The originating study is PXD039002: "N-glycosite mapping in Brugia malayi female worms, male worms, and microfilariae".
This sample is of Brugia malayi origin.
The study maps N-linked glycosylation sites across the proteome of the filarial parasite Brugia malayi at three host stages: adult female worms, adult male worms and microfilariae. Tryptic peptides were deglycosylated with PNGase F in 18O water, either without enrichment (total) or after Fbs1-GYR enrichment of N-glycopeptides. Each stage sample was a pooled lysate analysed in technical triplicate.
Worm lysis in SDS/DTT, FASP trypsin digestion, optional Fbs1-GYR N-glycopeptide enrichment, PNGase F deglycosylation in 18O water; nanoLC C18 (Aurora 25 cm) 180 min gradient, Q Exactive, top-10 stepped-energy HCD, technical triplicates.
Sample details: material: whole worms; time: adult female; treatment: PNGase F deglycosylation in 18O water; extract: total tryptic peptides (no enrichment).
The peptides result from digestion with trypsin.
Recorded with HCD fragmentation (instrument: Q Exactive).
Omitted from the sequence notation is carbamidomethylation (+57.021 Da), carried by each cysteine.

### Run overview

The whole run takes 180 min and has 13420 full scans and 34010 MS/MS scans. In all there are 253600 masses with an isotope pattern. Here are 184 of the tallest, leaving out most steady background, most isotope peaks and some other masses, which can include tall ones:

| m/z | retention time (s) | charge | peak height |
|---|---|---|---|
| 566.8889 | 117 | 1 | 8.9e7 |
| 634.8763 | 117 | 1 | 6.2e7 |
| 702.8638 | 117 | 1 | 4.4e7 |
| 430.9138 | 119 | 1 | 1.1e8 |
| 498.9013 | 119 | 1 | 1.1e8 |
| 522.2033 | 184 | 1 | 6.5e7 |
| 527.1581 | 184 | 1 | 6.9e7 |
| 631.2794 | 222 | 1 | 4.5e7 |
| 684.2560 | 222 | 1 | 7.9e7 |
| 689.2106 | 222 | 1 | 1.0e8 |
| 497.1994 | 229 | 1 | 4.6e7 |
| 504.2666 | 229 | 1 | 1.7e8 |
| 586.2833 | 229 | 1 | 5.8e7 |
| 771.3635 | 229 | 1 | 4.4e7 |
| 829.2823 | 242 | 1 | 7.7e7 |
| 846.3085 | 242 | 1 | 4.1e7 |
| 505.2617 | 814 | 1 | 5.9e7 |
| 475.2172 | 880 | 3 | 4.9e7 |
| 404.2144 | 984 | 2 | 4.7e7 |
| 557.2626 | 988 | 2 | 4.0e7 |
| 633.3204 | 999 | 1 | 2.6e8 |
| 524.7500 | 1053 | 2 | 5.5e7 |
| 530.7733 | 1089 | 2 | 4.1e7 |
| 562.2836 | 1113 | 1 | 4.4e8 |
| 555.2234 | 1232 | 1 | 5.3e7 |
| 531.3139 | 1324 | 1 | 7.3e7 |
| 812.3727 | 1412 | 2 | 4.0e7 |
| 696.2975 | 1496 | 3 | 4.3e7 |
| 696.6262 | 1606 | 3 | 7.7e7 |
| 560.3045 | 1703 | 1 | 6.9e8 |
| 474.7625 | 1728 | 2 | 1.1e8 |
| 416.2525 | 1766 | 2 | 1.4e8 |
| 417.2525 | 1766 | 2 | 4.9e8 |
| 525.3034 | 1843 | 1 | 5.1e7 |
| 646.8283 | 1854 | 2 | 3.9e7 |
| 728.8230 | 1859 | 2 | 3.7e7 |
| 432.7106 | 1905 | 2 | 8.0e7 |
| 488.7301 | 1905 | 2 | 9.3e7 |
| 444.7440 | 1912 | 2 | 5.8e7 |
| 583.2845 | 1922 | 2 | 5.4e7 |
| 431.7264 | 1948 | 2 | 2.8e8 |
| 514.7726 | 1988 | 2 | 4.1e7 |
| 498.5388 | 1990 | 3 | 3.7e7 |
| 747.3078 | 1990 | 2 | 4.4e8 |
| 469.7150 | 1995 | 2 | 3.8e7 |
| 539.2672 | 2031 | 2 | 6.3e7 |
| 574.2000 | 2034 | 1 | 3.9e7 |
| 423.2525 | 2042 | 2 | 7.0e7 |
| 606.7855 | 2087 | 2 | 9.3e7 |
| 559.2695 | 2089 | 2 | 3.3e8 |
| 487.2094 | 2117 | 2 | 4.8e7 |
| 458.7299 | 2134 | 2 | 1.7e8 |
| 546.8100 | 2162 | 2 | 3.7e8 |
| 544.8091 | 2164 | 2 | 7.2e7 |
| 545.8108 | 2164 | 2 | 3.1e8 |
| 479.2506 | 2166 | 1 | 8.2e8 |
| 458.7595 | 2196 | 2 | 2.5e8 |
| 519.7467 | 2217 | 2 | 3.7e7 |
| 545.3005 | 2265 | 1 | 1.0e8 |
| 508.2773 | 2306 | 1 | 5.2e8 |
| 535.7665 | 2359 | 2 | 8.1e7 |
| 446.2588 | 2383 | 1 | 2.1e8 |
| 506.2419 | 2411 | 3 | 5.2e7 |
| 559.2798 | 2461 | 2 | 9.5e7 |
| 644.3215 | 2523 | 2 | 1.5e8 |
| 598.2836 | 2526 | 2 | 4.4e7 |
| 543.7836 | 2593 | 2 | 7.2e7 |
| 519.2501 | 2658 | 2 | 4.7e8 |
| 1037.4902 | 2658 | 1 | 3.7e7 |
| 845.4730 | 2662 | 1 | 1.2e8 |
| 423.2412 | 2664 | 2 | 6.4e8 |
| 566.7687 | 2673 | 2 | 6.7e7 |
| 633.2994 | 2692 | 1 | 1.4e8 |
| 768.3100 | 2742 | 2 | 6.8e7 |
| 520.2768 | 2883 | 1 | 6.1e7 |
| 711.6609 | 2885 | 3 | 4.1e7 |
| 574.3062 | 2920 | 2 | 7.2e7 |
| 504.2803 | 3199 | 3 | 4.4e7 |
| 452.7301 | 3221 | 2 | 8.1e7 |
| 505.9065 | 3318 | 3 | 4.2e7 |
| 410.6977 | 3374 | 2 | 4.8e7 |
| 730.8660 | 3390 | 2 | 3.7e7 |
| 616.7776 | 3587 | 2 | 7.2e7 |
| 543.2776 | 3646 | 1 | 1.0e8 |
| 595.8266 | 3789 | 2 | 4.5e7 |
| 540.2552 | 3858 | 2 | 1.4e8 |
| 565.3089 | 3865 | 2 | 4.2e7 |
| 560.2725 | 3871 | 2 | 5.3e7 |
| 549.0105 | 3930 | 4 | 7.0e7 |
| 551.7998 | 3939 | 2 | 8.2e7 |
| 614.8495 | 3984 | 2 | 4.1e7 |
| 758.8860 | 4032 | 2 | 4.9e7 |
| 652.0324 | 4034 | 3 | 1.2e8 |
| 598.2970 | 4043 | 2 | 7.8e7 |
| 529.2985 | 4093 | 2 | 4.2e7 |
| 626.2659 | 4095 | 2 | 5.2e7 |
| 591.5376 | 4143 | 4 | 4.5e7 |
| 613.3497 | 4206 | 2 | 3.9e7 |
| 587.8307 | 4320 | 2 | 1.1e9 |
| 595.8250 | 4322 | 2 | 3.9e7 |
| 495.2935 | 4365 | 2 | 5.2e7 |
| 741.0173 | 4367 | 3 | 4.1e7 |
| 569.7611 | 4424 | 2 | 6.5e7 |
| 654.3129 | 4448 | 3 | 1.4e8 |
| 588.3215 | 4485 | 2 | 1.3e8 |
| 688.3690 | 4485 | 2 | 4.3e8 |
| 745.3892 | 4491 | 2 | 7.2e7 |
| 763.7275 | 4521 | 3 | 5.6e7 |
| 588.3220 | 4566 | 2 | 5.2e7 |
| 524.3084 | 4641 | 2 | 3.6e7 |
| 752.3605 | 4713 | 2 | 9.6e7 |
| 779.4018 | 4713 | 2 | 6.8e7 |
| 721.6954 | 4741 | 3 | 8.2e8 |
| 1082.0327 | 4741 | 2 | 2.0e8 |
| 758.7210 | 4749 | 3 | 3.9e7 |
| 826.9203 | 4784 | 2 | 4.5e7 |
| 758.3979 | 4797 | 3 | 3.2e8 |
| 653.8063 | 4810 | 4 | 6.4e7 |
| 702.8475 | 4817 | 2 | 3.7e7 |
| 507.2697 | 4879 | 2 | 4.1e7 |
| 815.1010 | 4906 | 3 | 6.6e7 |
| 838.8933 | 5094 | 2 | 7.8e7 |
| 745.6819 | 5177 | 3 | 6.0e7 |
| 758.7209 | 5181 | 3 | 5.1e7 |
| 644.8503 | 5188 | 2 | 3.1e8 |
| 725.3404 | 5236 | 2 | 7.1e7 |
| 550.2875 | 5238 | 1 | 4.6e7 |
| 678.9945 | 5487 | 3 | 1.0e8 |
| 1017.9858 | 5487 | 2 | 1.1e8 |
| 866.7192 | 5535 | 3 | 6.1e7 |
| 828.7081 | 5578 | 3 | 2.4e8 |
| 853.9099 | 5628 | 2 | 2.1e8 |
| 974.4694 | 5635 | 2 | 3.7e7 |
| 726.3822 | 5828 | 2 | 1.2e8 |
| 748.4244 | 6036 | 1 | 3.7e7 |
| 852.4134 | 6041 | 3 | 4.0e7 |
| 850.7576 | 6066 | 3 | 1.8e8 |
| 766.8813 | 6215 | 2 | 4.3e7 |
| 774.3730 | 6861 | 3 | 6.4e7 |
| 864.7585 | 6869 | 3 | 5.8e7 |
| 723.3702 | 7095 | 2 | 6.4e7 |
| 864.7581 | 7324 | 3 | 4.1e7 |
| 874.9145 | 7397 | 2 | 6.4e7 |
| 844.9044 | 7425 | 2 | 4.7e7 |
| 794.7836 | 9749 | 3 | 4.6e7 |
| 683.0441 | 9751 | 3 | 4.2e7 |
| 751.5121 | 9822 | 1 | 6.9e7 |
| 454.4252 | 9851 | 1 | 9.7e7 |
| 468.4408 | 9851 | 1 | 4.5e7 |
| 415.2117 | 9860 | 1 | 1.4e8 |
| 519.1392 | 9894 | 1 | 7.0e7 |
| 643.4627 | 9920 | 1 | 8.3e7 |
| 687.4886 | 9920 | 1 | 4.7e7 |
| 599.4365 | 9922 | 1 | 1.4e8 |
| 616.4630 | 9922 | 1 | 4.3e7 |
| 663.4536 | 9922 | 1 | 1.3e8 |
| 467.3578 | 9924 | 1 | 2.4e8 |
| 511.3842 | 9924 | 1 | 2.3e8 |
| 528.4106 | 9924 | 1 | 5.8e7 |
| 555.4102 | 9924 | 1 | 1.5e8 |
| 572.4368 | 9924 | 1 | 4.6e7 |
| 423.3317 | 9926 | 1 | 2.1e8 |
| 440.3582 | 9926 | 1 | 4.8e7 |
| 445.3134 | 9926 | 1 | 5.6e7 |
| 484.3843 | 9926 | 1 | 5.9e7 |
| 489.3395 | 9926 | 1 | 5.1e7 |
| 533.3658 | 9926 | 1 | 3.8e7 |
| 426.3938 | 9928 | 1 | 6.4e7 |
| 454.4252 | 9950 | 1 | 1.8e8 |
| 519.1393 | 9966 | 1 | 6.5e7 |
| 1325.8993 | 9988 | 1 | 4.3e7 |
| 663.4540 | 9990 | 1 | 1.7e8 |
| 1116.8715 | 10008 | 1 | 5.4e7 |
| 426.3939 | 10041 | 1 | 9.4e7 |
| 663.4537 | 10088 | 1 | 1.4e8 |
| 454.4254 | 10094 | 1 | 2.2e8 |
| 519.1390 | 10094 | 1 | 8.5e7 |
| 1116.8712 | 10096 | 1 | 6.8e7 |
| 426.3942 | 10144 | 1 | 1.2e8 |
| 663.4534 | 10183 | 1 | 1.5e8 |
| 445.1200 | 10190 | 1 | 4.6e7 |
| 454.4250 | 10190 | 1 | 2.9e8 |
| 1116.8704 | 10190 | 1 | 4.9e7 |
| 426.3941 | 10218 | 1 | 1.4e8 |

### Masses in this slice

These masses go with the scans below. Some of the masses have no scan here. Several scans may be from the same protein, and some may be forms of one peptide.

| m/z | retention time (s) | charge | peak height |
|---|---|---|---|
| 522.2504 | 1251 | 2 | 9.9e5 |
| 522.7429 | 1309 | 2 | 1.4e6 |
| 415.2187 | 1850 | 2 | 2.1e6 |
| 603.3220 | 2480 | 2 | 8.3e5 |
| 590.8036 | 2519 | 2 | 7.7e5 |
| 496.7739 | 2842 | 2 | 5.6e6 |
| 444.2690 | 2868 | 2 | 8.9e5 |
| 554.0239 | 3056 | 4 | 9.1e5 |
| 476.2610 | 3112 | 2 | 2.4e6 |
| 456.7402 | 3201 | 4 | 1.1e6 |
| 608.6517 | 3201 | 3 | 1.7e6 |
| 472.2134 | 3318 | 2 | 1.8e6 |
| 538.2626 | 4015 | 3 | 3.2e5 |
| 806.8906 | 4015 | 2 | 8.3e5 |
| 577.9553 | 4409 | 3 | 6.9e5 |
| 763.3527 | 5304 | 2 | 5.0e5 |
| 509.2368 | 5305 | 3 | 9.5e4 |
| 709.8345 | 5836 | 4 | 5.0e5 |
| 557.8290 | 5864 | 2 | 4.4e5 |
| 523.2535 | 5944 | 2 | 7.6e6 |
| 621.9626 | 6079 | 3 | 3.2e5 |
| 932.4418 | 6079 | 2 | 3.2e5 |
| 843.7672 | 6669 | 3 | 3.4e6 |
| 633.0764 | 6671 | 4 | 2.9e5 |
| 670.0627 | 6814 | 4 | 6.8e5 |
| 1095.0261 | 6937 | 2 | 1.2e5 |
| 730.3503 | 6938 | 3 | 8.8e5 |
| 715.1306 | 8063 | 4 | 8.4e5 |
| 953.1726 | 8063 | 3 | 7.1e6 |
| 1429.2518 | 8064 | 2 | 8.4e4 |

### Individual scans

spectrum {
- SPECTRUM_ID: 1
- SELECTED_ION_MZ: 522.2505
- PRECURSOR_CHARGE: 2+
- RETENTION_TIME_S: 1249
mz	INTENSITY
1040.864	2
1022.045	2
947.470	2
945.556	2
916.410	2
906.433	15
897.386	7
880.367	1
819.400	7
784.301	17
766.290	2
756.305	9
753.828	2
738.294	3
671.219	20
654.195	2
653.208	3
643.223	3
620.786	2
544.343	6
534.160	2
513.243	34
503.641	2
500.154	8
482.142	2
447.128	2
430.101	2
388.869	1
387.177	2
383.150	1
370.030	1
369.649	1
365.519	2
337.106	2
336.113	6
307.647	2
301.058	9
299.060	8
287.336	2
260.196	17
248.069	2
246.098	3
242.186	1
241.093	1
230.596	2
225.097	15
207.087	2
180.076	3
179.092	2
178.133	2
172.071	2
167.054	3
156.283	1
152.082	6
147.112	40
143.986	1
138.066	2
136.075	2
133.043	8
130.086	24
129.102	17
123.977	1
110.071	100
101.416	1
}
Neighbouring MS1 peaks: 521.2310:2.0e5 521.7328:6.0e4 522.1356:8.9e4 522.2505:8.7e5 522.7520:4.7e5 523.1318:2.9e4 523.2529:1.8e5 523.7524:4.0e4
Likeliest peptide: HSCDNGIIK
Posterior probability: 0.99
Runners-up: none
Fragment ions: 110.07: H immonium | 129.10: y1-H2O | 130.09: y1-NH3 | 133.04: C(cam) immonium | 147.11: y1 | 172.07: internal NG | 207.09: b2-H2O | 225.10: b2 | 242.19: y2-H2O | 248.07: internal SC | 260.20: y2 | 336.11: b6(2+) | 447.13: internal CDNG | 482.14: b4-H2O | 500.15: b4 | 513.24: p-H2O(2+) | 544.34: y5 | 643.22: a6 | 653.21: b6-H2O | 654.20: b6-NH3 | 671.22: b6 | 756.31: a7 | 766.29: b7-H2O | 784.30: b7 | 819.40: y7 | 880.37: b8-NH3 | 897.39: b8 | 906.43: y8

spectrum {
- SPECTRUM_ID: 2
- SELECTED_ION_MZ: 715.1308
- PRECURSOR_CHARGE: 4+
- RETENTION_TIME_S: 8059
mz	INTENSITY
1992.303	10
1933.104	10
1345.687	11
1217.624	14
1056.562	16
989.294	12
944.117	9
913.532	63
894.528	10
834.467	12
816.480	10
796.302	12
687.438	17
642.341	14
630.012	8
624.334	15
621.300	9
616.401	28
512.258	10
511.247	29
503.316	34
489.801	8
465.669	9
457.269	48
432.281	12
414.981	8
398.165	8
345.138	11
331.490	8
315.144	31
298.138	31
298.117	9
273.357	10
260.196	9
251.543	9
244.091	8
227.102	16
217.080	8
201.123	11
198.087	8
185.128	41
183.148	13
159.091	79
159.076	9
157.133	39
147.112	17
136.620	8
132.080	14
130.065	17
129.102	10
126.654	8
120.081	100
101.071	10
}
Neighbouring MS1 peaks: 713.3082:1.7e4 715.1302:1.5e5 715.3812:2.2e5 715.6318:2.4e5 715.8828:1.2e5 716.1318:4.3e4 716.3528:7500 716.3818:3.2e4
Likeliest peptide: LATGADLPLFGLGTWQSTDPEALATALK
Posterior probability: 0.90
Runners-up: none
Fragment ions: 101.07: Q immonium | 120.08: F immonium | 129.10: y1-H2O | 147.11: y1 | 157.13: a2 | 159.08: internal TG | 159.09: W immonium | 185.13: b2 | 217.08: internal TD | 227.10: internal PE | 244.09: internal GAD | 260.20: y2 | 298.14: internal PEA | 315.14: internal WQ | 345.14: internal TGAD | 432.28: y4 | 457.27: y9(2+) | 503.32: y5 | 511.25: b6-H2O | 616.40: y6 | 624.33: b7-H2O | 642.34: b7 | 687.44: y7 | 816.48: y8 | 834.47: b9-H2O | 913.53: y9 | 1056.56: b11

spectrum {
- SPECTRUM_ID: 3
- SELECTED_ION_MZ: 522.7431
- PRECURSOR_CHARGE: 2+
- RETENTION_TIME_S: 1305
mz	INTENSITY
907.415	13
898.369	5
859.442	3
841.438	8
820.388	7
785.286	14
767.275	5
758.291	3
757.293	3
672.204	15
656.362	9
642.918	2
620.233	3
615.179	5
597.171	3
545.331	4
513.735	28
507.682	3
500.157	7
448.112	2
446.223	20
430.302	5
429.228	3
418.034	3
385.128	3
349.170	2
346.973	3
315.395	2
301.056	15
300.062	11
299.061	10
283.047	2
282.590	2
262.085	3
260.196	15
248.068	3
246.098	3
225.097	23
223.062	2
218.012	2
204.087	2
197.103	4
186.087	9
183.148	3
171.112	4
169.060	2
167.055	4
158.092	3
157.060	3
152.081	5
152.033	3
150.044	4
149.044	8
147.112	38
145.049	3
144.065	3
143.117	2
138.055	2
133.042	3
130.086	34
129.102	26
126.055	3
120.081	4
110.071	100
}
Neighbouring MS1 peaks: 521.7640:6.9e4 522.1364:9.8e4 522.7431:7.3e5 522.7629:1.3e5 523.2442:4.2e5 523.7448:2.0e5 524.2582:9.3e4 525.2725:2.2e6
Relative to scan 1, the neutral mass is about 0.99 Da heavier. The peaks in common include that scan's b2, b4, y1 and y2. Moved by the same mass: scan 1's b6 to 672.20, b7 to 785.29, b8 to 898.37, y5 to 545.33, y7 to 820.39.
Likeliest peptide: HSCDN[+0.9840]GIIK
Posterior probability: 0.99
Runners-up: none
Fragment ions: 110.07: H immonium | 129.10: y1-H2O | 130.09: y1-NH3 | 133.04: C(cam) immonium | 143.12: internal GI-CO | 147.11: y1 | 171.11: internal GI | 197.10: a2 | 225.10: b2 | 248.07: internal SC | 260.20: y2 | 385.13: b3 | 430.30: y4 | 448.11: internal CDN[+0.9840]G | 500.16: b4 | 513.74: p-H2O(2+) | 545.33: y5 | 597.17: b5-H2O | 615.18: b5 | 672.20: b6 | 757.29: a7 | 767.28: b7-H2O | 785.29: b7 | 820.39: y7 | 898.37: b8 | 907.42: y8

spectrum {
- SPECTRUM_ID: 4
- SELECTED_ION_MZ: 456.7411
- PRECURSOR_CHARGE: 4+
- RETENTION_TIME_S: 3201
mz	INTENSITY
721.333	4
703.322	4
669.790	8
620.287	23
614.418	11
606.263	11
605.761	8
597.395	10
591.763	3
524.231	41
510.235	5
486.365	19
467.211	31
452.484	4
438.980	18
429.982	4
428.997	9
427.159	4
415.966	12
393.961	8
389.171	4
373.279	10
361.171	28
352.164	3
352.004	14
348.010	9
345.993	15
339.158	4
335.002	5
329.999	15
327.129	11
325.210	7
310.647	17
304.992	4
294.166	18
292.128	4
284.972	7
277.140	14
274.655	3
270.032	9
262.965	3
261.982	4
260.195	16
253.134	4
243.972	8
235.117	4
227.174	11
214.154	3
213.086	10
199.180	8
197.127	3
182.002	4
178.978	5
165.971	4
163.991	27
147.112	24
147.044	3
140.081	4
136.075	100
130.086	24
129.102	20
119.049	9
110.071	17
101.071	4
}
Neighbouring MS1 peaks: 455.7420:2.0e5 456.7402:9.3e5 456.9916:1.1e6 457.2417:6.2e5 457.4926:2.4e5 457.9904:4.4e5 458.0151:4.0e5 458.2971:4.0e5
Likeliest peptide: HRPNDTPDNYQLLLK
Posterior probability: 0.99
Runners-up: none
Fragment ions: 101.07: Q immonium | 110.07: H immonium | 129.10: y1-H2O | 130.09: y1-NH3 | 136.08: Y immonium | 147.11: y1 | 199.18: internal LL-CO | 213.09: internal PD | 227.17: internal LL | 253.13: b4(2+) | 260.20: y2 | 277.14: b2-NH3 | 292.13: internal YQ | 294.17: b2 | 310.65: b5(2+) | 327.13: internal PND | 352.16: b6-H2O(2+) | 361.17: b6(2+) | 373.28: y3 | 452.48: p-NH3(4+) | 467.21: b8(2+) | 486.37: y4 | 524.23: b9(2+) | 597.40: y5-NH3 | 605.76: b10(2+) | 606.26: b10(2+)+i | 614.42: y5 | 620.29: b5 | 669.79: b11(2+) | 703.32: b6-H2O | 721.33: b6

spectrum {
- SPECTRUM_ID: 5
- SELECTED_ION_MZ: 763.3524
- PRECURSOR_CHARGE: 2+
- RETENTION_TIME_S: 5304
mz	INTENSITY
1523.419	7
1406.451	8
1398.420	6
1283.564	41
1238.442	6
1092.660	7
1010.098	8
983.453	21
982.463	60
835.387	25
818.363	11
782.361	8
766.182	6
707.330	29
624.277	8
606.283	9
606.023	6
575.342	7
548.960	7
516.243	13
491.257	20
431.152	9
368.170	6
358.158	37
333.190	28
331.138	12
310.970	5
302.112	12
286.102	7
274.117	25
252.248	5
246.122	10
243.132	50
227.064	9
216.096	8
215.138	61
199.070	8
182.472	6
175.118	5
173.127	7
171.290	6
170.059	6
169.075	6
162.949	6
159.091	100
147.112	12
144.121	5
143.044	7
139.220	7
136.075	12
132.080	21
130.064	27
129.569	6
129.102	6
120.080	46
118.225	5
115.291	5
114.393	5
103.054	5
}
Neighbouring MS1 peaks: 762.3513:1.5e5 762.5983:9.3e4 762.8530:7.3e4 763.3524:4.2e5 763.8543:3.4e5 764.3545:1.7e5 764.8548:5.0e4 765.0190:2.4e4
Likeliest peptide: IEDWFQTDSAWK
Posterior probability: 0.99
Runners-up: none
Fragment ions: 120.08: F immonium | 129.10: y1-H2O | 147.11: y1 | 159.09: W immonium | 215.14: a2 | 243.13: b2 | 274.12: internal DW-CO | 302.11: internal DW | 333.19: y2 | 358.16: b3 | 431.15: internal EDW | 491.26: y4 | 606.28: y5 | 707.33: y6 | 818.36: y7-NH3 | 835.39: y7 | 982.46: y8 | 1283.56: y10

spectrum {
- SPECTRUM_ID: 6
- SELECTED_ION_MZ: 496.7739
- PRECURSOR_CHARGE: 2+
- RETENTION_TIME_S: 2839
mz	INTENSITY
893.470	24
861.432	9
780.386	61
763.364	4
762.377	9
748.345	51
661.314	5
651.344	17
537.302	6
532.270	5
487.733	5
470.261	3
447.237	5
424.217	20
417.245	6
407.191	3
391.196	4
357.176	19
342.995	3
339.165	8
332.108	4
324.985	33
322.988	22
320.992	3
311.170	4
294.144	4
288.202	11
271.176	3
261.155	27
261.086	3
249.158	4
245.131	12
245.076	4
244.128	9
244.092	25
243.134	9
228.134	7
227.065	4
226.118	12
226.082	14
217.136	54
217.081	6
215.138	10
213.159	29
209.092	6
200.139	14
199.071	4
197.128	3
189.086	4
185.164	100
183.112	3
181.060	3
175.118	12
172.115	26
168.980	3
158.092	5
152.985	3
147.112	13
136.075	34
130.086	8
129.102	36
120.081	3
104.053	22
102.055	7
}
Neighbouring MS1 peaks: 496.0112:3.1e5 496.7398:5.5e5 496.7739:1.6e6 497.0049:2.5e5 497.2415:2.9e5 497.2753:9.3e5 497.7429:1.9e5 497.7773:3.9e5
Likeliest peptide: VLENLYNK
Posterior probability: 0.99
Runners-up: none
Fragment ions: 102.06: E immonium | 129.10: y1-H2O | 130.09: y1-NH3 | 136.08: Y immonium | 147.11: y1 | 185.16: a2 | 200.14: internal NL-CO | 213.16: b2 | 215.14: internal LE-CO | 226.08: internal EN-H2O | 228.13: internal NL | 243.13: internal LE | 244.09: internal EN | 244.13: y2-NH3 | 261.16: y2 | 339.17: internal LEN-H2O | 357.18: internal LEN | 391.20: internal NLY | 407.19: y3-NH3 | 424.22: y3 | 447.24: y7(2+) | 470.26: internal LENL | 537.30: y4 | 651.34: y5 | 762.38: y6-H2O | 763.36: y6-NH3 | 780.39: y6 | 893.47: y7

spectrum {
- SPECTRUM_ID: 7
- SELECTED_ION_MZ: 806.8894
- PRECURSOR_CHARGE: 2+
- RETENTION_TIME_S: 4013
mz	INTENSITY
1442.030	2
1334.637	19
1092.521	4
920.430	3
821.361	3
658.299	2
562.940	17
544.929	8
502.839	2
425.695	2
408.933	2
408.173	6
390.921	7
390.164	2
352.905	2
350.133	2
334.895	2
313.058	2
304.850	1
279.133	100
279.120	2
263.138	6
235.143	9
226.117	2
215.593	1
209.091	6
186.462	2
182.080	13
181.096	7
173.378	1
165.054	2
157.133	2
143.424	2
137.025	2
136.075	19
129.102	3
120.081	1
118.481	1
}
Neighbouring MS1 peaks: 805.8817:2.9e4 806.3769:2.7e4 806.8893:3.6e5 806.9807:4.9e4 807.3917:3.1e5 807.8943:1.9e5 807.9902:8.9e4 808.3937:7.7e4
Likeliest peptide: VYGEDKEVTAIEPY
Posterior probability: 0.99
Runners-up: none
Fragment ions: 136.08: Y immonium | 182.08: y1 | 235.14: a2 | 263.14: b2 | 279.13: y2 | 350.13: internal YGE | 390.16: y3-H2O | 408.17: y3 | 821.36: b7 | 920.43: b8 | 1092.52: b10 | 1334.64: b12

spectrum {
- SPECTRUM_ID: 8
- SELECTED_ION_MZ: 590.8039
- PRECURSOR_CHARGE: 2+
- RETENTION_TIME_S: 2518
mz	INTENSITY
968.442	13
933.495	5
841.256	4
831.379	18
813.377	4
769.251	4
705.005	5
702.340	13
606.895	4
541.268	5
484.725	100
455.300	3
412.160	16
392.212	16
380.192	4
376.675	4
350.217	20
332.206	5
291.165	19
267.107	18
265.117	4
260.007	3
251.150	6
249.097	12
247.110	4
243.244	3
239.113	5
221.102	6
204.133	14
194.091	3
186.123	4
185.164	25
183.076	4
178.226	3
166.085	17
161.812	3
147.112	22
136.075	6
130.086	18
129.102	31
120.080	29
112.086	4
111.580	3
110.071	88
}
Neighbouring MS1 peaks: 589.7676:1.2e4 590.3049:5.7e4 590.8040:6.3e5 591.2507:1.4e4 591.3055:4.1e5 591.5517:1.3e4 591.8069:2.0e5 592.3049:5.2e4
Likeliest peptide: VLHEYFTSGK
Posterior probability: 0.99
Runners-up: none
Fragment ions: 110.07: H immonium | 120.08: F immonium | 129.10: y1-H2O | 130.09: y1-NH3 | 136.08: Y immonium | 147.11: y1 | 185.16: a2 | 186.12: y2-H2O | 204.13: y2 | 239.11: internal HE-CO | 249.10: internal HE-H2O | 251.15: internal LH | 267.11: internal HE | 291.17: y3 | 332.21: b3-H2O | 350.22: b3 | 380.19: internal LHE | 392.21: y4 | 484.73: y8(2+) | 541.27: y9(2+) | 702.34: y6 | 813.38: y7-H2O | 831.38: y7 | 968.44: y8

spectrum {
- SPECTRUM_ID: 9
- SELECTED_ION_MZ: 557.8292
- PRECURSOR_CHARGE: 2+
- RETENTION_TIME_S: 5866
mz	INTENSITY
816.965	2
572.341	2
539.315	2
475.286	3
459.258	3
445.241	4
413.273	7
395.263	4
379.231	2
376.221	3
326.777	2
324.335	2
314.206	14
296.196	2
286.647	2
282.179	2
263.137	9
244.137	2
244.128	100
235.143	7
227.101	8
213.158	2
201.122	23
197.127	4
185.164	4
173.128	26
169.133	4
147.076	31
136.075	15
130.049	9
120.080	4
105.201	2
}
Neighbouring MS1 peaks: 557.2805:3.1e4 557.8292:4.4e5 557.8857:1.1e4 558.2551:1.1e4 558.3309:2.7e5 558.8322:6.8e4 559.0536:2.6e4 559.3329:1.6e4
Likeliest peptide: SIIVYVPVPQ
Posterior probability: 0.99
Runners-up: none
Fragment ions: 130.05: y1-NH3 | 136.08: Y immonium | 147.08: y1 | 169.13: internal VP-CO | 173.13: a2 | 185.16: internal IV-CO | 197.13: internal VP | 201.12: b2 | 213.16: internal IV | 227.10: y2-NH3 | 235.14: internal VY-CO | 244.13: y2 | 263.14: internal VY | 296.20: b3-H2O | 314.21: b3 | 376.22: internal IVY | 395.26: b4-H2O | 413.27: b4 | 459.26: internal VYVP | 475.29: internal IVYV | 539.32: y5

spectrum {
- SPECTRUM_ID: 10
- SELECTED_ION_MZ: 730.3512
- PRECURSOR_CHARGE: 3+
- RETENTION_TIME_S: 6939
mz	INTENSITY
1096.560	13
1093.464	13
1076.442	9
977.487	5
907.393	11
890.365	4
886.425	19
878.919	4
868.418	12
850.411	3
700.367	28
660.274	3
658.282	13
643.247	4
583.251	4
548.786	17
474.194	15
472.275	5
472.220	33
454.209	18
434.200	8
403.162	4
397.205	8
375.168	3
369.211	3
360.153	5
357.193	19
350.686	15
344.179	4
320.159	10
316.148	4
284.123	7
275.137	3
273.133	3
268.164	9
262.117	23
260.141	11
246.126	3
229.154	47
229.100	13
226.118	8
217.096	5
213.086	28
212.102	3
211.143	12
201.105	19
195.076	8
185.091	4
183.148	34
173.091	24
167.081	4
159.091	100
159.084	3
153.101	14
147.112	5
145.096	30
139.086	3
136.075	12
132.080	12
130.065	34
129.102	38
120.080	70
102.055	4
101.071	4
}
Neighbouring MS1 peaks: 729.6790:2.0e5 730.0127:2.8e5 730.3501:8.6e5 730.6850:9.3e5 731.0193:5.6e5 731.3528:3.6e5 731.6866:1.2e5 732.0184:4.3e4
Likeliest peptide: TAFNPDFNWPIGEPMKDPL
Posterior probability: 0.99
Runners-up: none
Fragment ions: 102.06: E immonium | 120.08: F immonium | 145.10: a2 | 159.09: W immonium | 173.09: b2 | 185.09: internal PD-CO | 201.11: internal PM-CO | 211.14: y2-H2O | 212.10: internal NP | 213.09: internal PD | 229.10: internal PM | 229.15: y2 | 260.14: internal MK | 262.12: internal FN | 268.16: internal PIG | 284.12: internal GEP | 320.16: b3 | 344.18: y3 | 350.69: y6(2+) | 357.19: internal PMK | 360.15: internal PDF | 375.17: internal MKD | 397.21: internal PIGE | 434.20: b4 | 472.22: internal PMKD | 472.28: y4 | 474.19: internal FNPD | 548.79: y10(2+) | 660.27: internal PDFNW | 700.37: y6 | 868.42: y8-H2O | 886.43: y8 | 890.37: b8-NH3 | 907.39: b8 | 1076.44: b9-NH3 | 1093.46: b9 | 1096.56: y10

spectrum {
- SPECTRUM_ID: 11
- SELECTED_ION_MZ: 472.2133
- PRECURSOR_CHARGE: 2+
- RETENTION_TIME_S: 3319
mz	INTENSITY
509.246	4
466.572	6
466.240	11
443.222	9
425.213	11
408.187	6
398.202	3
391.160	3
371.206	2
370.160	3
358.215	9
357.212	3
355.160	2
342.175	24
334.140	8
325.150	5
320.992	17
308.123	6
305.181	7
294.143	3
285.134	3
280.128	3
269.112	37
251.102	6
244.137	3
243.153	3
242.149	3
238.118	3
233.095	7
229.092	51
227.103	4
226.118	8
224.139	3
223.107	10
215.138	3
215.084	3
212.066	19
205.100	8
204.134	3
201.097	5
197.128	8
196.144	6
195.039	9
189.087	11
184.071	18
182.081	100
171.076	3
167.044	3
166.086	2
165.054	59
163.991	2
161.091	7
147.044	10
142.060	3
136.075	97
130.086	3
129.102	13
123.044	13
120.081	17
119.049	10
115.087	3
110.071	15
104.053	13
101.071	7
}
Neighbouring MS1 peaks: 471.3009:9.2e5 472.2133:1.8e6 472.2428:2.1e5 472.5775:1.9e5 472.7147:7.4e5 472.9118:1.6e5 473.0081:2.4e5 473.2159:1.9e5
Likeliest peptide: NNITMTSY
Posterior probability: 0.99
Runners-up: none
Fragment ions: 104.05: M immonium | 136.08: Y immonium | 161.09: internal TS-CO | 171.08: internal TS-H2O | 182.08: y1 | 189.09: internal TS | 197.13: internal IT-H2O | 201.10: a2 | 205.10: internal TM-CO | 212.07: b2-NH3 | 215.08: internal TM-H2O | 215.14: internal IT | 229.09: b2 | 233.10: internal TM | 251.10: y2-H2O | 269.11: y2 | 325.15: b3-NH3 | 334.14: internal TMT | 342.18: b3 | 370.16: y3 | 425.21: b4-H2O | 443.22: b4

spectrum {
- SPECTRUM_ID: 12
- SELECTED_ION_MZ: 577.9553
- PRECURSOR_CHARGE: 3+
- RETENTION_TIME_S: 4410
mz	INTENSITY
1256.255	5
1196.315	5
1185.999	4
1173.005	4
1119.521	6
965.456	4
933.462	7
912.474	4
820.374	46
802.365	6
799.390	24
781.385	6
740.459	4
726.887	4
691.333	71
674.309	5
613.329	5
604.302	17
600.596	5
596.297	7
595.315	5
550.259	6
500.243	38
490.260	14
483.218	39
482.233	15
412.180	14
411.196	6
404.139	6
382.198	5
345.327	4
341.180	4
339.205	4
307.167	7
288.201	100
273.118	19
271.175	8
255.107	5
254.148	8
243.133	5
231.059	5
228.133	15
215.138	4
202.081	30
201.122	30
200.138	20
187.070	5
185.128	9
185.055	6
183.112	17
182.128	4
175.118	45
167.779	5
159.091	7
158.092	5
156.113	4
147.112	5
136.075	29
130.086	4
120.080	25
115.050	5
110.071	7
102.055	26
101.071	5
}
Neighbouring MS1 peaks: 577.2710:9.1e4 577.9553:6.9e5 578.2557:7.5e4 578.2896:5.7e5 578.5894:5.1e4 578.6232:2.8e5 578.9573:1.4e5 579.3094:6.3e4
Likeliest peptide: QVSNAIADLESNSDIR
Posterior probability: 0.99
Runners-up: none
Fragment ions: 101.07: a1 | 102.06: E immonium | 158.09: y1-NH3 | 175.12: y1 | 185.13: internal AI | 187.07: internal AD | 200.14: a2 | 202.08: internal SN | 215.14: internal LE-CO | 228.13: b2 | 243.13: internal LE | 255.11: internal SNA-H2O | 271.18: y2-NH3 | 273.12: internal SNA | 288.20: y2 | 404.14: internal SNSD | 411.20: b4-H2O | 412.18: b4-NH3 | 482.23: b5-H2O | 483.22: b5-NH3 | 490.26: y4 | 500.24: b5 | 595.32: b6-H2O | 596.30: b6-NH3 | 604.30: y5 | 613.33: b6 | 674.31: y6-NH3 | 691.33: y6 | 781.39: b8-H2O | 799.39: b8 | 802.37: y7-H2O | 820.37: y7 | 912.47: b9 | 933.46: y8 | 1119.52: y10

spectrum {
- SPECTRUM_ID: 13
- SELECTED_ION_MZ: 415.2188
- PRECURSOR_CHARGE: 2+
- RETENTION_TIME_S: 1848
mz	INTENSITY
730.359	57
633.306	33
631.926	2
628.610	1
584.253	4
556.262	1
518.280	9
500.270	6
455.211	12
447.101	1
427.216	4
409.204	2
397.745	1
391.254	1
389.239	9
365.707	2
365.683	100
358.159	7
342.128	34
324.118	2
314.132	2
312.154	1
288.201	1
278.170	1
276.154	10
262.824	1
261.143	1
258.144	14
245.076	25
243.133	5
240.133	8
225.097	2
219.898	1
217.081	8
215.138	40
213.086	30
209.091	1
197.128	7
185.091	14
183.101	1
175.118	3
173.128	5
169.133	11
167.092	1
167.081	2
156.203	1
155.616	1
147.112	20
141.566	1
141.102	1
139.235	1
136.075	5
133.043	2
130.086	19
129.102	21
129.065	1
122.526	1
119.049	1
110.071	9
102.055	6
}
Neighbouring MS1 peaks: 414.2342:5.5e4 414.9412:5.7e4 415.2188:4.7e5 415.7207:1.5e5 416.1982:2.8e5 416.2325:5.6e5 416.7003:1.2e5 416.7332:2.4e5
Likeliest peptide: VPDELEK
Posterior probability: 0.99
Runners-up: none
Fragment ions: 102.06: E immonium | 129.10: y1-H2O | 130.09: y1-NH3 | 147.11: y1 | 169.13: a2 | 185.09: internal PD-CO | 197.13: b2 | 213.09: internal PD | 215.14: internal EL-CO | 217.08: internal DE-CO | 243.13: internal EL | 245.08: internal DE | 258.14: y2-H2O | 276.15: y2 | 312.15: b3 | 324.12: internal PDE-H2O | 342.13: internal PDE | 358.16: internal DEL | 365.68: y6(2+) | 389.24: y3 | 455.21: internal PDEL | 500.27: y4-H2O | 518.28: y4 | 584.25: internal PDELE | 633.31: y5 | 730.36: y6

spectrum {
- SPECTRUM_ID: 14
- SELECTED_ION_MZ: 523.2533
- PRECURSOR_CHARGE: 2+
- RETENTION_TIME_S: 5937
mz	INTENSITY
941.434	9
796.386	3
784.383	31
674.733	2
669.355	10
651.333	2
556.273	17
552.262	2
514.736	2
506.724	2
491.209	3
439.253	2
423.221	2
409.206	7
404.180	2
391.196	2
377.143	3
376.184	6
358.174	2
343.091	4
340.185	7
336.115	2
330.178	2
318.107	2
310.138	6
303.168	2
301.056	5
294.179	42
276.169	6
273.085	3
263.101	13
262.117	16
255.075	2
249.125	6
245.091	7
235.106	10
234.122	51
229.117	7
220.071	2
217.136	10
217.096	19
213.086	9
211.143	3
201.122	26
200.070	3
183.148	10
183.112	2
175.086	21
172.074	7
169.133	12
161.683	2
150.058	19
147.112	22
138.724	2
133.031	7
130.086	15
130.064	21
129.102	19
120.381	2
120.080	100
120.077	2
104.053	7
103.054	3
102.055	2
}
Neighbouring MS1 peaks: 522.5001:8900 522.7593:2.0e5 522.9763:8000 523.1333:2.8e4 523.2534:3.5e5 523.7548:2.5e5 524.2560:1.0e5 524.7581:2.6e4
Likeliest peptide: NFDIFDFK
Posterior probability: 0.99
Runners-up: none
Fragment ions: 120.08: F immonium | 129.10: y1-H2O | 130.09: y1-NH3 | 147.11: y1 | 201.12: internal DI-CO | 229.12: internal DI | 234.12: a2 | 235.11: internal FD-CO | 245.09: b2-NH3 | 262.12: b2 | 263.10: internal FD | 276.17: y2-H2O | 294.18: y2 | 376.18: internal FDI | 377.14: b3 | 391.20: y3-H2O | 409.21: y3 | 491.21: internal DIFD | 514.74: p-NH3(2+) | 556.27: y4 | 669.36: y5 | 784.38: y6

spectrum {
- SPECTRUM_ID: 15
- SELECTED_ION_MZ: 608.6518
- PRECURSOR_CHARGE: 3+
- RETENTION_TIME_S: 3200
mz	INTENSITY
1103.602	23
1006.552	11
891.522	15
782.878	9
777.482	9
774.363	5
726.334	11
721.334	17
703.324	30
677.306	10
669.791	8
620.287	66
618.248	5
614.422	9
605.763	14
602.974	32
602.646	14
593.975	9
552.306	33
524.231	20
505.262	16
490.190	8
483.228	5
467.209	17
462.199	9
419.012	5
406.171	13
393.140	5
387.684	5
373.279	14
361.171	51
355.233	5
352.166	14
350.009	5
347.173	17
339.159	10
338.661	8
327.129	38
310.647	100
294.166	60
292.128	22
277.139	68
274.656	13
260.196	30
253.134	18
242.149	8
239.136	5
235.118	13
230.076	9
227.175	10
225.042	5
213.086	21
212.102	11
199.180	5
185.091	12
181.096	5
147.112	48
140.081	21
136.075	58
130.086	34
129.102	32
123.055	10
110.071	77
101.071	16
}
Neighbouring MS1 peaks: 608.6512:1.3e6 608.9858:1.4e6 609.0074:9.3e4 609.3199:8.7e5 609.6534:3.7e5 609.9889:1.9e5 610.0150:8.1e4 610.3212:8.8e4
Same neutral mass as scan 4, in a different charge state and at about the same time. Recurring here: scan 4's b8(2+), b9(2+), b10(2+), b11(2+), y1, y2, y3 and y5.
Likeliest peptide: HRPNDTPDNYQLLLK
Posterior probability: 0.99
Runners-up: none
Fragment ions: 101.07: Q immonium | 110.07: H immonium | 129.10: y1-H2O | 130.09: y1-NH3 | 136.08: Y immonium | 147.11: y1 | 185.09: internal PD-CO | 199.18: internal LL-CO | 212.10: internal PN | 213.09: internal PD | 227.18: internal LL | 230.08: internal ND | 242.15: internal QL | 253.13: b4(2+) | 260.20: y2 | 277.14: b2-NH3 | 292.13: internal YQ | 294.17: b2 | 310.65: b5(2+) | 327.13: internal PND | 352.17: b6-H2O(2+) | 355.23: internal QLL | 361.17: b6(2+) | 373.28: y3 | 393.14: internal DNY | 406.17: internal NYQ | 467.21: b8(2+) | 483.23: internal RPND | 490.19: internal PDNY | 505.26: b4 | 524.23: b9(2+) | 552.31: y9(2+) | 602.65: p-H2O(3+) | 602.97: p-NH3(3+) | 605.76: b10(2+) | 614.42: y5 | 618.25: internal PDNYQ | 620.29: b5 | 669.79: b11(2+) | 703.32: b6-H2O | 721.33: b6 | 726.33: b12(2+) | 774.36: b13-NH3(2+) | 777.48: y6 | 782.88: b13(2+) | 891.52: y7 | 1006.55: y8 | 1103.60: y9

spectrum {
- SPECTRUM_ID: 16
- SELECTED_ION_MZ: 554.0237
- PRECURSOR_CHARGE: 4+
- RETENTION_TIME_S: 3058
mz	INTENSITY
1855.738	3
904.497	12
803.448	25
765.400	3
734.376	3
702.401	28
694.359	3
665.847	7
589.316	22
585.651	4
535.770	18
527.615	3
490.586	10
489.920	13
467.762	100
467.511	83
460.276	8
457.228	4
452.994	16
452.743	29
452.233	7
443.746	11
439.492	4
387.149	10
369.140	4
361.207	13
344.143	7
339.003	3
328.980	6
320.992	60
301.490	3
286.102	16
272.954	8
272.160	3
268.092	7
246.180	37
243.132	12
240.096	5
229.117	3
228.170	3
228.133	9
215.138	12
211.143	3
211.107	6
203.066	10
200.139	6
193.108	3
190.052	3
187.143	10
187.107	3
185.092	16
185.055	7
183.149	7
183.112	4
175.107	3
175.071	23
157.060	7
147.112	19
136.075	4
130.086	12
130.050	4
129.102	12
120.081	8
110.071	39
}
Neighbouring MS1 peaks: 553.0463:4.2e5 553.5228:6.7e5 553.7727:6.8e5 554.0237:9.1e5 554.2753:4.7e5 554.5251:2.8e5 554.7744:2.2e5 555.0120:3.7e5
Likeliest peptide: no confident match

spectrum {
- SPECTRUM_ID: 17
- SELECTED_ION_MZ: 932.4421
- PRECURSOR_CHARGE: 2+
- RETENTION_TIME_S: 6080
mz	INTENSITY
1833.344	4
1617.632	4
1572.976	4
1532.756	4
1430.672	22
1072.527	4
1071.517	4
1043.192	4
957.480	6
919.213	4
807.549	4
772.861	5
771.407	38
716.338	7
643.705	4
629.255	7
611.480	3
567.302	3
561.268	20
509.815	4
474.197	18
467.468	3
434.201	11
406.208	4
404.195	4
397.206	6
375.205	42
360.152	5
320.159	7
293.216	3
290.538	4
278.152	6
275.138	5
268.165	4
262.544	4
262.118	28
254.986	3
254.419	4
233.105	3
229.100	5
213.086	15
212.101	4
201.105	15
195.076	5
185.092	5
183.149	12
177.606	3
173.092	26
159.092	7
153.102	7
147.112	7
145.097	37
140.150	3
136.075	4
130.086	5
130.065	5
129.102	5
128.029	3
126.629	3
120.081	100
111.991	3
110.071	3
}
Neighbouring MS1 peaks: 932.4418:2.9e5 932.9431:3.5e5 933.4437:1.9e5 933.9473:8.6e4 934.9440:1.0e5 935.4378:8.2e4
Against scan 10, this peptide measures about 325.16 Da lighter. The peaks in common include scan 10's b2, b3 and b4. Moved by the same mass: scan 10's y4 to 147.11 (y1 here), y6 to 375.21 (y3 here), y8 to 561.27 (y5 here), y10 to 771.41 (y7 here).
Likeliest peptide: TAFNPDFNWPIGEPMK
Posterior probability: 0.99
Runners-up: none
Fragment ions: 120.08: F immonium | 129.10: y1-H2O | 130.09: y1-NH3 | 145.10: a2 | 147.11: y1 | 159.09: W immonium | 173.09: b2 | 185.09: internal PD-CO | 201.11: internal PM-CO | 212.10: internal NP | 213.09: internal PD | 229.10: internal PM | 262.12: internal FN | 268.17: internal PIG | 278.15: y2 | 320.16: b3 | 360.15: internal PDF | 375.21: y3 | 397.21: internal PIGE | 406.21: a4 | 434.20: b4 | 474.20: internal FNPD | 561.27: y5 | 629.26: b6-NH3 | 771.41: y7 | 772.86: y13(2+) | 957.48: y8 | 1071.52: y9 | 1072.53: y9+i | 1430.67: y12

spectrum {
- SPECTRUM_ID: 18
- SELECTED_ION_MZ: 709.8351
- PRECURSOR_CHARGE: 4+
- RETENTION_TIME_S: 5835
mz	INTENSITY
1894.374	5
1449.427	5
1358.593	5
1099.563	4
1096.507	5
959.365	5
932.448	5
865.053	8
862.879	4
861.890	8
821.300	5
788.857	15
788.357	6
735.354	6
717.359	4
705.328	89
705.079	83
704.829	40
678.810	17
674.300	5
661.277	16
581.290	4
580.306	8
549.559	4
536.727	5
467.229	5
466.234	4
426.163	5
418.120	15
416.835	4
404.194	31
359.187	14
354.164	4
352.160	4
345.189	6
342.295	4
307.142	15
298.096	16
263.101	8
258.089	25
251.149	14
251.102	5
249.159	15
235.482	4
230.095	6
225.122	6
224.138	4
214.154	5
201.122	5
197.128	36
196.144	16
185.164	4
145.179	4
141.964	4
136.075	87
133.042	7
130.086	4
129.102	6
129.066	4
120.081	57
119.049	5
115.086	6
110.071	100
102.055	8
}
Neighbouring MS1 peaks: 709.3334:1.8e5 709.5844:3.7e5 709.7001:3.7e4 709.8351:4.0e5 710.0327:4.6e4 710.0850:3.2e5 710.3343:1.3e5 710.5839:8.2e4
Likeliest peptide: QLENLHVDYFDLYLIHCPCPCK via the M+2 peak
Posterior probability: 0.90
Runners-up: none
Fragment ions: 102.06: E immonium | 110.07: H immonium | 120.08: F immonium | 129.10: y1-H2O | 130.09: y1-NH3 | 133.04: C(cam) immonium | 136.08: Y immonium | 214.15: a2 | 224.14: b2-H2O | 225.12: b2-NH3 | 230.10: internal CP-CO | 251.15: internal LH | 258.09: internal CP | 263.10: internal FD | 298.10: internal HC | 307.14: y2 | 352.16: internal HVD | 354.16: b3-NH3 | 359.19: b6-H2O(2+) | 404.19: y3 | 418.12: internal CPC | 426.16: internal DYF | 466.23: b8-H2O(2+) | 580.31: b5-H2O | 581.29: b5-NH3 | 661.28: y5 | 674.30: y10(2+) | 678.81: b11-H2O(2+) | 704.83: p-H2O(4+) | 705.08: p-NH3(4+) | 705.33: p-NH3(4+)+i | 717.36: b6-H2O | 735.35: b12-H2O(2+) | 788.36: y12(2+) | 788.86: y12(2+)+i | 821.30: y6 | 861.89: y13(2+) | 865.05: y20(3+) | 932.45: b8-NH3

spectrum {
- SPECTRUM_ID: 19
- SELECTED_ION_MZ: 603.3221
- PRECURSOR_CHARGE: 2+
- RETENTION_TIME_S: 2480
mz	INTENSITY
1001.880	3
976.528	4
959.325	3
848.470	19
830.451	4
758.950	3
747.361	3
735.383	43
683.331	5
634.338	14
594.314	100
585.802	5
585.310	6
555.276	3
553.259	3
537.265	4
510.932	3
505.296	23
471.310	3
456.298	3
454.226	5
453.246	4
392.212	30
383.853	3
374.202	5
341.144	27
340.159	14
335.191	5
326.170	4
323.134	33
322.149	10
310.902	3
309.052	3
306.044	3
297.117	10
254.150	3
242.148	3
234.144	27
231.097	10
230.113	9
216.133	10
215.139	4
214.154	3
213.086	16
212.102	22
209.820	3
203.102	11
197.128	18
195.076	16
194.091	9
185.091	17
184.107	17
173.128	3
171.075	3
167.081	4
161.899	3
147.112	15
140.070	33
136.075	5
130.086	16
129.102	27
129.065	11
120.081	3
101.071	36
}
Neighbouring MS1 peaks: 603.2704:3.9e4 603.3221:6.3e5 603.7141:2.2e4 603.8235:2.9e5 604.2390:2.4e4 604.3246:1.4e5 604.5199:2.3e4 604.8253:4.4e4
Likeliest peptide: QTQLTEIGTSK
Posterior probability: 0.99
Runners-up: none
Fragment ions: 101.07: a1 | 129.10: y1-H2O | 130.09: y1-NH3 | 147.11: y1 | 197.13: internal LT-H2O | 203.10: internal TE-CO | 212.10: b2-H2O | 213.09: b2-NH3 | 214.15: internal QL-CO | 215.14: internal LT | 216.13: y2-H2O | 230.11: b2 | 231.10: internal TE | 234.14: y2 | 242.15: internal QL | 335.19: y3 | 340.16: b3-H2O | 341.14: b3-NH3 | 374.20: y4-H2O | 392.21: y4 | 453.25: b4-H2O | 454.23: b4-NH3 | 505.30: y5 | 555.28: b5-NH3 | 594.31: p-H2O(2+) | 634.34: y6 | 683.33: b6-H2O | 735.38: y7 | 830.45: y8-H2O | 848.47: y8 | 976.53: y9

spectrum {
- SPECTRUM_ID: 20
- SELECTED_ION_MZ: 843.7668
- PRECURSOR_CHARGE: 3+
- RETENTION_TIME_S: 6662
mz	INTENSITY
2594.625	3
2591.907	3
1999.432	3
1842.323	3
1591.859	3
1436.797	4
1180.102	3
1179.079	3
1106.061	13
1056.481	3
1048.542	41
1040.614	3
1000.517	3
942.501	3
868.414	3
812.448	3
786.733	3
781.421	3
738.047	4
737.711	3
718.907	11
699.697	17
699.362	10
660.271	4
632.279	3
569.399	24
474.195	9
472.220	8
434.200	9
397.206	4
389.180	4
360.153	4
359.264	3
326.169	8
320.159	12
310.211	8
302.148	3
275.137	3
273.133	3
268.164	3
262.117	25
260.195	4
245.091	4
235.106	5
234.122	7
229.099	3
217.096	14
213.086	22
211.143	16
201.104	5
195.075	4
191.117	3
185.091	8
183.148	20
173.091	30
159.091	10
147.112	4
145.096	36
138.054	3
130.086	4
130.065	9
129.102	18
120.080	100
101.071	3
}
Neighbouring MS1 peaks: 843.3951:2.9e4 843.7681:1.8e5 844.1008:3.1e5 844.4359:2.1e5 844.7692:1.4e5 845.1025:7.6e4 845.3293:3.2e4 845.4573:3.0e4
Compared with scan 10, this peptide measures about 340.25 Da heavier. The peaks in common include that scan's b2, b3 and b4. Shifted by that mass, divided by the ion's charge: scan 10's y2 to 569.40 (y5 here), y6 to 1040.61 (y9 here), y10 to 1436.80 (y13 here), y10(2+) to 718.91 (y13(2+) here).
Likeliest peptide: TAFNPDFNWPIGEPMKDPLVLK
Posterior probability: 0.90
Runners-up: none
Fragment ions: 120.08: F immonium | 129.10: y1-H2O | 130.09: y1-NH3 | 145.10: a2 | 147.11: y1 | 159.09: W immonium | 173.09: b2 | 183.15: internal PI-CO | 185.09: internal PD-CO | 201.10: internal PM-CO | 211.14: internal PI | 213.09: internal PD | 229.10: internal PM | 234.12: internal FN-CO | 260.20: y2 | 262.12: internal FN | 268.16: internal PIG | 302.15: b3-H2O | 310.21: internal PLV | 320.16: b3 | 326.17: internal DPL | 359.26: y3 | 360.15: internal PDF | 397.21: internal PIGE | 434.20: b4 | 472.22: internal PMKD | 474.20: internal FNPD | 569.40: y5 | 660.27: internal PDFNW | 718.91: y13(2+) | 942.50: y16(2+) | 1040.61: y9 | 1048.54: y18(2+) | 1436.80: y13

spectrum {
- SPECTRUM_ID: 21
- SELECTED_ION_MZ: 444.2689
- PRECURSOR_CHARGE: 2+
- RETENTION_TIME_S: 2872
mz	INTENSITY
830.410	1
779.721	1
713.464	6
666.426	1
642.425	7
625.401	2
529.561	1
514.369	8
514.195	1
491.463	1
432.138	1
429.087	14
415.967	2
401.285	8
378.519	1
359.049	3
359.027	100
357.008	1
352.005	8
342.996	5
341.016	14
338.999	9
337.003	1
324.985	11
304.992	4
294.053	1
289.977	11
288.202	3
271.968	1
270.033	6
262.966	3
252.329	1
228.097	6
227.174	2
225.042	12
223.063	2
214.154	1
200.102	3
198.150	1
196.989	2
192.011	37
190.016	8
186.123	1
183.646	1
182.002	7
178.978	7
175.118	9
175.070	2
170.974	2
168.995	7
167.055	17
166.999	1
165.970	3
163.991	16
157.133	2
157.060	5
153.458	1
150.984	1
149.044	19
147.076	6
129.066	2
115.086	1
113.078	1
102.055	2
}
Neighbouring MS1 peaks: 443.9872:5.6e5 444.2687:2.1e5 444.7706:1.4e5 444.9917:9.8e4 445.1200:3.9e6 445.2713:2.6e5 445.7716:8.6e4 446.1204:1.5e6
Likeliest peptide: SSAQILLR
Posterior probability: 0.90
Runners-up: none
Fragment ions: 147.08: a2 | 157.06: b2-H2O | 175.07: b2 | 175.12: y1 | 228.10: b3-H2O | 288.20: y2 | 401.29: y3 | 514.37: y4 | 625.40: y5-NH3 | 642.43: y5 | 713.46: y6

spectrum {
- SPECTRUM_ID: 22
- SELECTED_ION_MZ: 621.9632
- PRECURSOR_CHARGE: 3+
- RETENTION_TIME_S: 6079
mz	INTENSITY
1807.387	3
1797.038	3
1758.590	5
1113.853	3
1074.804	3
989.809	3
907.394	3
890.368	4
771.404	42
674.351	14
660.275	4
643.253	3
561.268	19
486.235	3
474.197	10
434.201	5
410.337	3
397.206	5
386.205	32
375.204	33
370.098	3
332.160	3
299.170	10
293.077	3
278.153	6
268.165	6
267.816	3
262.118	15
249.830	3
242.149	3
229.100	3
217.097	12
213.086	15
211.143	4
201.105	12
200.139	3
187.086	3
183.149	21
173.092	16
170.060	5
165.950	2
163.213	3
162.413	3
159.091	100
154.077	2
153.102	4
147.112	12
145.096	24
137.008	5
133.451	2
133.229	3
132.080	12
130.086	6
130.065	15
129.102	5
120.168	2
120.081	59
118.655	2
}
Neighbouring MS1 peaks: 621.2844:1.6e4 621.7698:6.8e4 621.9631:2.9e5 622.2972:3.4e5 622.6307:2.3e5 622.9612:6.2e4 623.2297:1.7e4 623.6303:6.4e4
The same neutral mass as scan 17, at another charge and at about the same time. The peaks in common include that scan's b2, b4, y1, y2, y3, y5 and y7.
Likeliest peptide: TAFNPDFNWPIGEPMK
Posterior probability: 0.99
Runners-up: none
Fragment ions: 120.08: F immonium | 129.10: y1-H2O | 130.09: y1-NH3 | 145.10: a2 | 147.11: y1 | 159.09: W immonium | 173.09: b2 | 183.15: internal PI-CO | 201.11: internal PM-CO | 211.14: internal PI | 213.09: internal PD | 229.10: internal PM | 262.12: internal FN | 268.17: internal PIG | 278.15: y2 | 375.20: y3 | 386.21: y7(2+) | 397.21: internal PIGE | 434.20: b4 | 474.20: internal FNPD | 486.24: y4-H2O | 561.27: y5 | 660.28: internal PDFNW | 674.35: y6 | 771.40: y7 | 890.37: b8-NH3 | 907.39: b8

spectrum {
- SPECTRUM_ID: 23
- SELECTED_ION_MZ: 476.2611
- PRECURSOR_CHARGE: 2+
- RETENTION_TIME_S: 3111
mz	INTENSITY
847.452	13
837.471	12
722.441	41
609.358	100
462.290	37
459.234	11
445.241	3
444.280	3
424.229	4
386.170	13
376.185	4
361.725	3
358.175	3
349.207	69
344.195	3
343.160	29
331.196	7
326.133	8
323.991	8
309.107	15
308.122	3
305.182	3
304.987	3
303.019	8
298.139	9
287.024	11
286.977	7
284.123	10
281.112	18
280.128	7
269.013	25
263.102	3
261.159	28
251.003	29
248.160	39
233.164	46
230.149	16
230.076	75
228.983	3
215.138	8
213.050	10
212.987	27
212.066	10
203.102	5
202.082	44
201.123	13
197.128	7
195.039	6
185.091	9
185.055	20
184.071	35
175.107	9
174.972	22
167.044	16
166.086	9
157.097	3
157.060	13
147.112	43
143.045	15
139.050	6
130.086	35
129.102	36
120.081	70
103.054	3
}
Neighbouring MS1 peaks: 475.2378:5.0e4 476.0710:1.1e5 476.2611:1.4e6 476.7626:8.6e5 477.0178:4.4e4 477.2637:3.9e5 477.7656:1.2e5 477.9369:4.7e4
Likeliest peptide: NDIFITTK
Posterior probability: 0.99
Runners-up: none
Fragment ions: 120.08: F immonium | 129.10: y1-H2O | 130.09: y1-NH3 | 147.11: y1 | 175.11: internal TT-CO | 185.09: internal TT-H2O | 197.13: internal IT-H2O | 202.08: a2 | 203.10: internal TT | 212.07: b2-H2O | 213.05: b2-NH3 | 215.14: internal IT | 230.08: b2 | 230.15: y2-H2O | 233.16: internal IF-CO | 248.16: y2 | 261.16: internal IF | 305.18: y5(2+) | 326.13: b3-NH3 | 331.20: y3-H2O | 343.16: b3 | 349.21: y3 | 361.73: y6(2+) | 376.19: internal DIF | 444.28: y4-H2O | 462.29: y4 | 609.36: y5 | 722.44: y6 | 837.47: y7

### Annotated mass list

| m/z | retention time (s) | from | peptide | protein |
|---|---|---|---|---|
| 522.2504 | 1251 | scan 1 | HSCDNGIIK | Bm5638 (A0A0J9XNP2) |
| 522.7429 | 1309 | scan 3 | HSCDN[+0.9840]GIIK | Bm5638 (A0A0J9XNP2) |
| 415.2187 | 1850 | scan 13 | VPDELEK | bma-rps-7 |
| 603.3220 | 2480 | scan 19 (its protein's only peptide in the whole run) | QTQLTEIGTSK | bma-trap-1 (rests on one peptide) |
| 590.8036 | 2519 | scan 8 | VLHEYFTSGK | bma-exc-15 |
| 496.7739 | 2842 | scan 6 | VLENLYNK | bma-exc-15 |
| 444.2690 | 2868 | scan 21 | SSAQILLR | bma-exc-15 |
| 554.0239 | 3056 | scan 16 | unknown | - |
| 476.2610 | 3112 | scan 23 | NDIFITTK | bma-exc-15 |
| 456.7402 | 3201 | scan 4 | HRPNDTPDNYQLLLK | bma-exc-15 |
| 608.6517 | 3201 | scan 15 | HRPNDTPDNYQLLLK | bma-exc-15 |
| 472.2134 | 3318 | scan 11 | NNITMTSY | bma-exc-15 |
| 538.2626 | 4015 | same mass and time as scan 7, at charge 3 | VYGEDKEVTAIEPY | Bm5638 (A0A0J9XNP2) |
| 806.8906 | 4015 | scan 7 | VYGEDKEVTAIEPY | Bm5638 (A0A0J9XNP2) |
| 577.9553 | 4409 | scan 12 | QVSNAIADLESNSDIR | bma-rps-7 |
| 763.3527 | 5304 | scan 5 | IEDWFQTDSAWK | Bma-let-721.1 |
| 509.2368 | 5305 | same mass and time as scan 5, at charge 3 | IEDWFQTDSAWK | Bma-let-721.1 |
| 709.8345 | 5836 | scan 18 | QLENLHVDYFDLYLIHCPCPCK via the M+2 peak | bma-exc-15 |
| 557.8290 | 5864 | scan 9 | SIIVYVPVPQ | bma-rps-7 |
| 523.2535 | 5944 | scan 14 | NFDIFDFK | bma-exc-15 |
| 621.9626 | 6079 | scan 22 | TAFNPDFNWPIGEPMK | bma-exc-15 |
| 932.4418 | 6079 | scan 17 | TAFNPDFNWPIGEPMK | bma-exc-15 |
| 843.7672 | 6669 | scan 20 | TAFNPDFNWPIGEPMKDPLVLK | bma-exc-15 |
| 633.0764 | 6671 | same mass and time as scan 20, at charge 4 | TAFNPDFNWPIGEPMKDPLVLK | bma-exc-15 |
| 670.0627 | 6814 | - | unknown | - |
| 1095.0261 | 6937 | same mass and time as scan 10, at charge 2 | TAFNPDFNWPIGEPMKDPL | bma-exc-15 |
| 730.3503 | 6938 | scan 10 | TAFNPDFNWPIGEPMKDPL | bma-exc-15 |
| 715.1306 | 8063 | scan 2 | LATGADLPLFGLGTWQSTDPEALATALK | bma-exc-15 |
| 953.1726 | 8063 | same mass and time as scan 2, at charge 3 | LATGADLPLFGLGTWQSTDPEALATALK | bma-exc-15 |
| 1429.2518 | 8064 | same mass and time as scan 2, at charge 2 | LATGADLPLFGLGTWQSTDPEALATALK | bma-exc-15 |

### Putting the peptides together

- Scans 1, 3 and 7: 2 peptides of Bm5638 (Bm5638, A0A0J9XNP2). These scans cover residues 60-73 and 78-86 of its 126 residues.
- Scans 2, 4, 6, 8, 10, 11, 14, 15, 17, 18, 20, 21, 22 and 23: 12 peptides of Bm9132 (bma-exc-15, A0A0J9Y988). These scans cover residues 50-77, 102-111, 115-122, 140-176, 193-200, 250-257, 266-287, 295-302 and 324-331 of its 378 residues.
- Scans 9, 12 and 13: 3 peptides of 40S ribosomal protein S7 (bma-rps-7, A0A0J9Y8F8). These scans cover residues 15-37 and 61-70 of its 197 residues.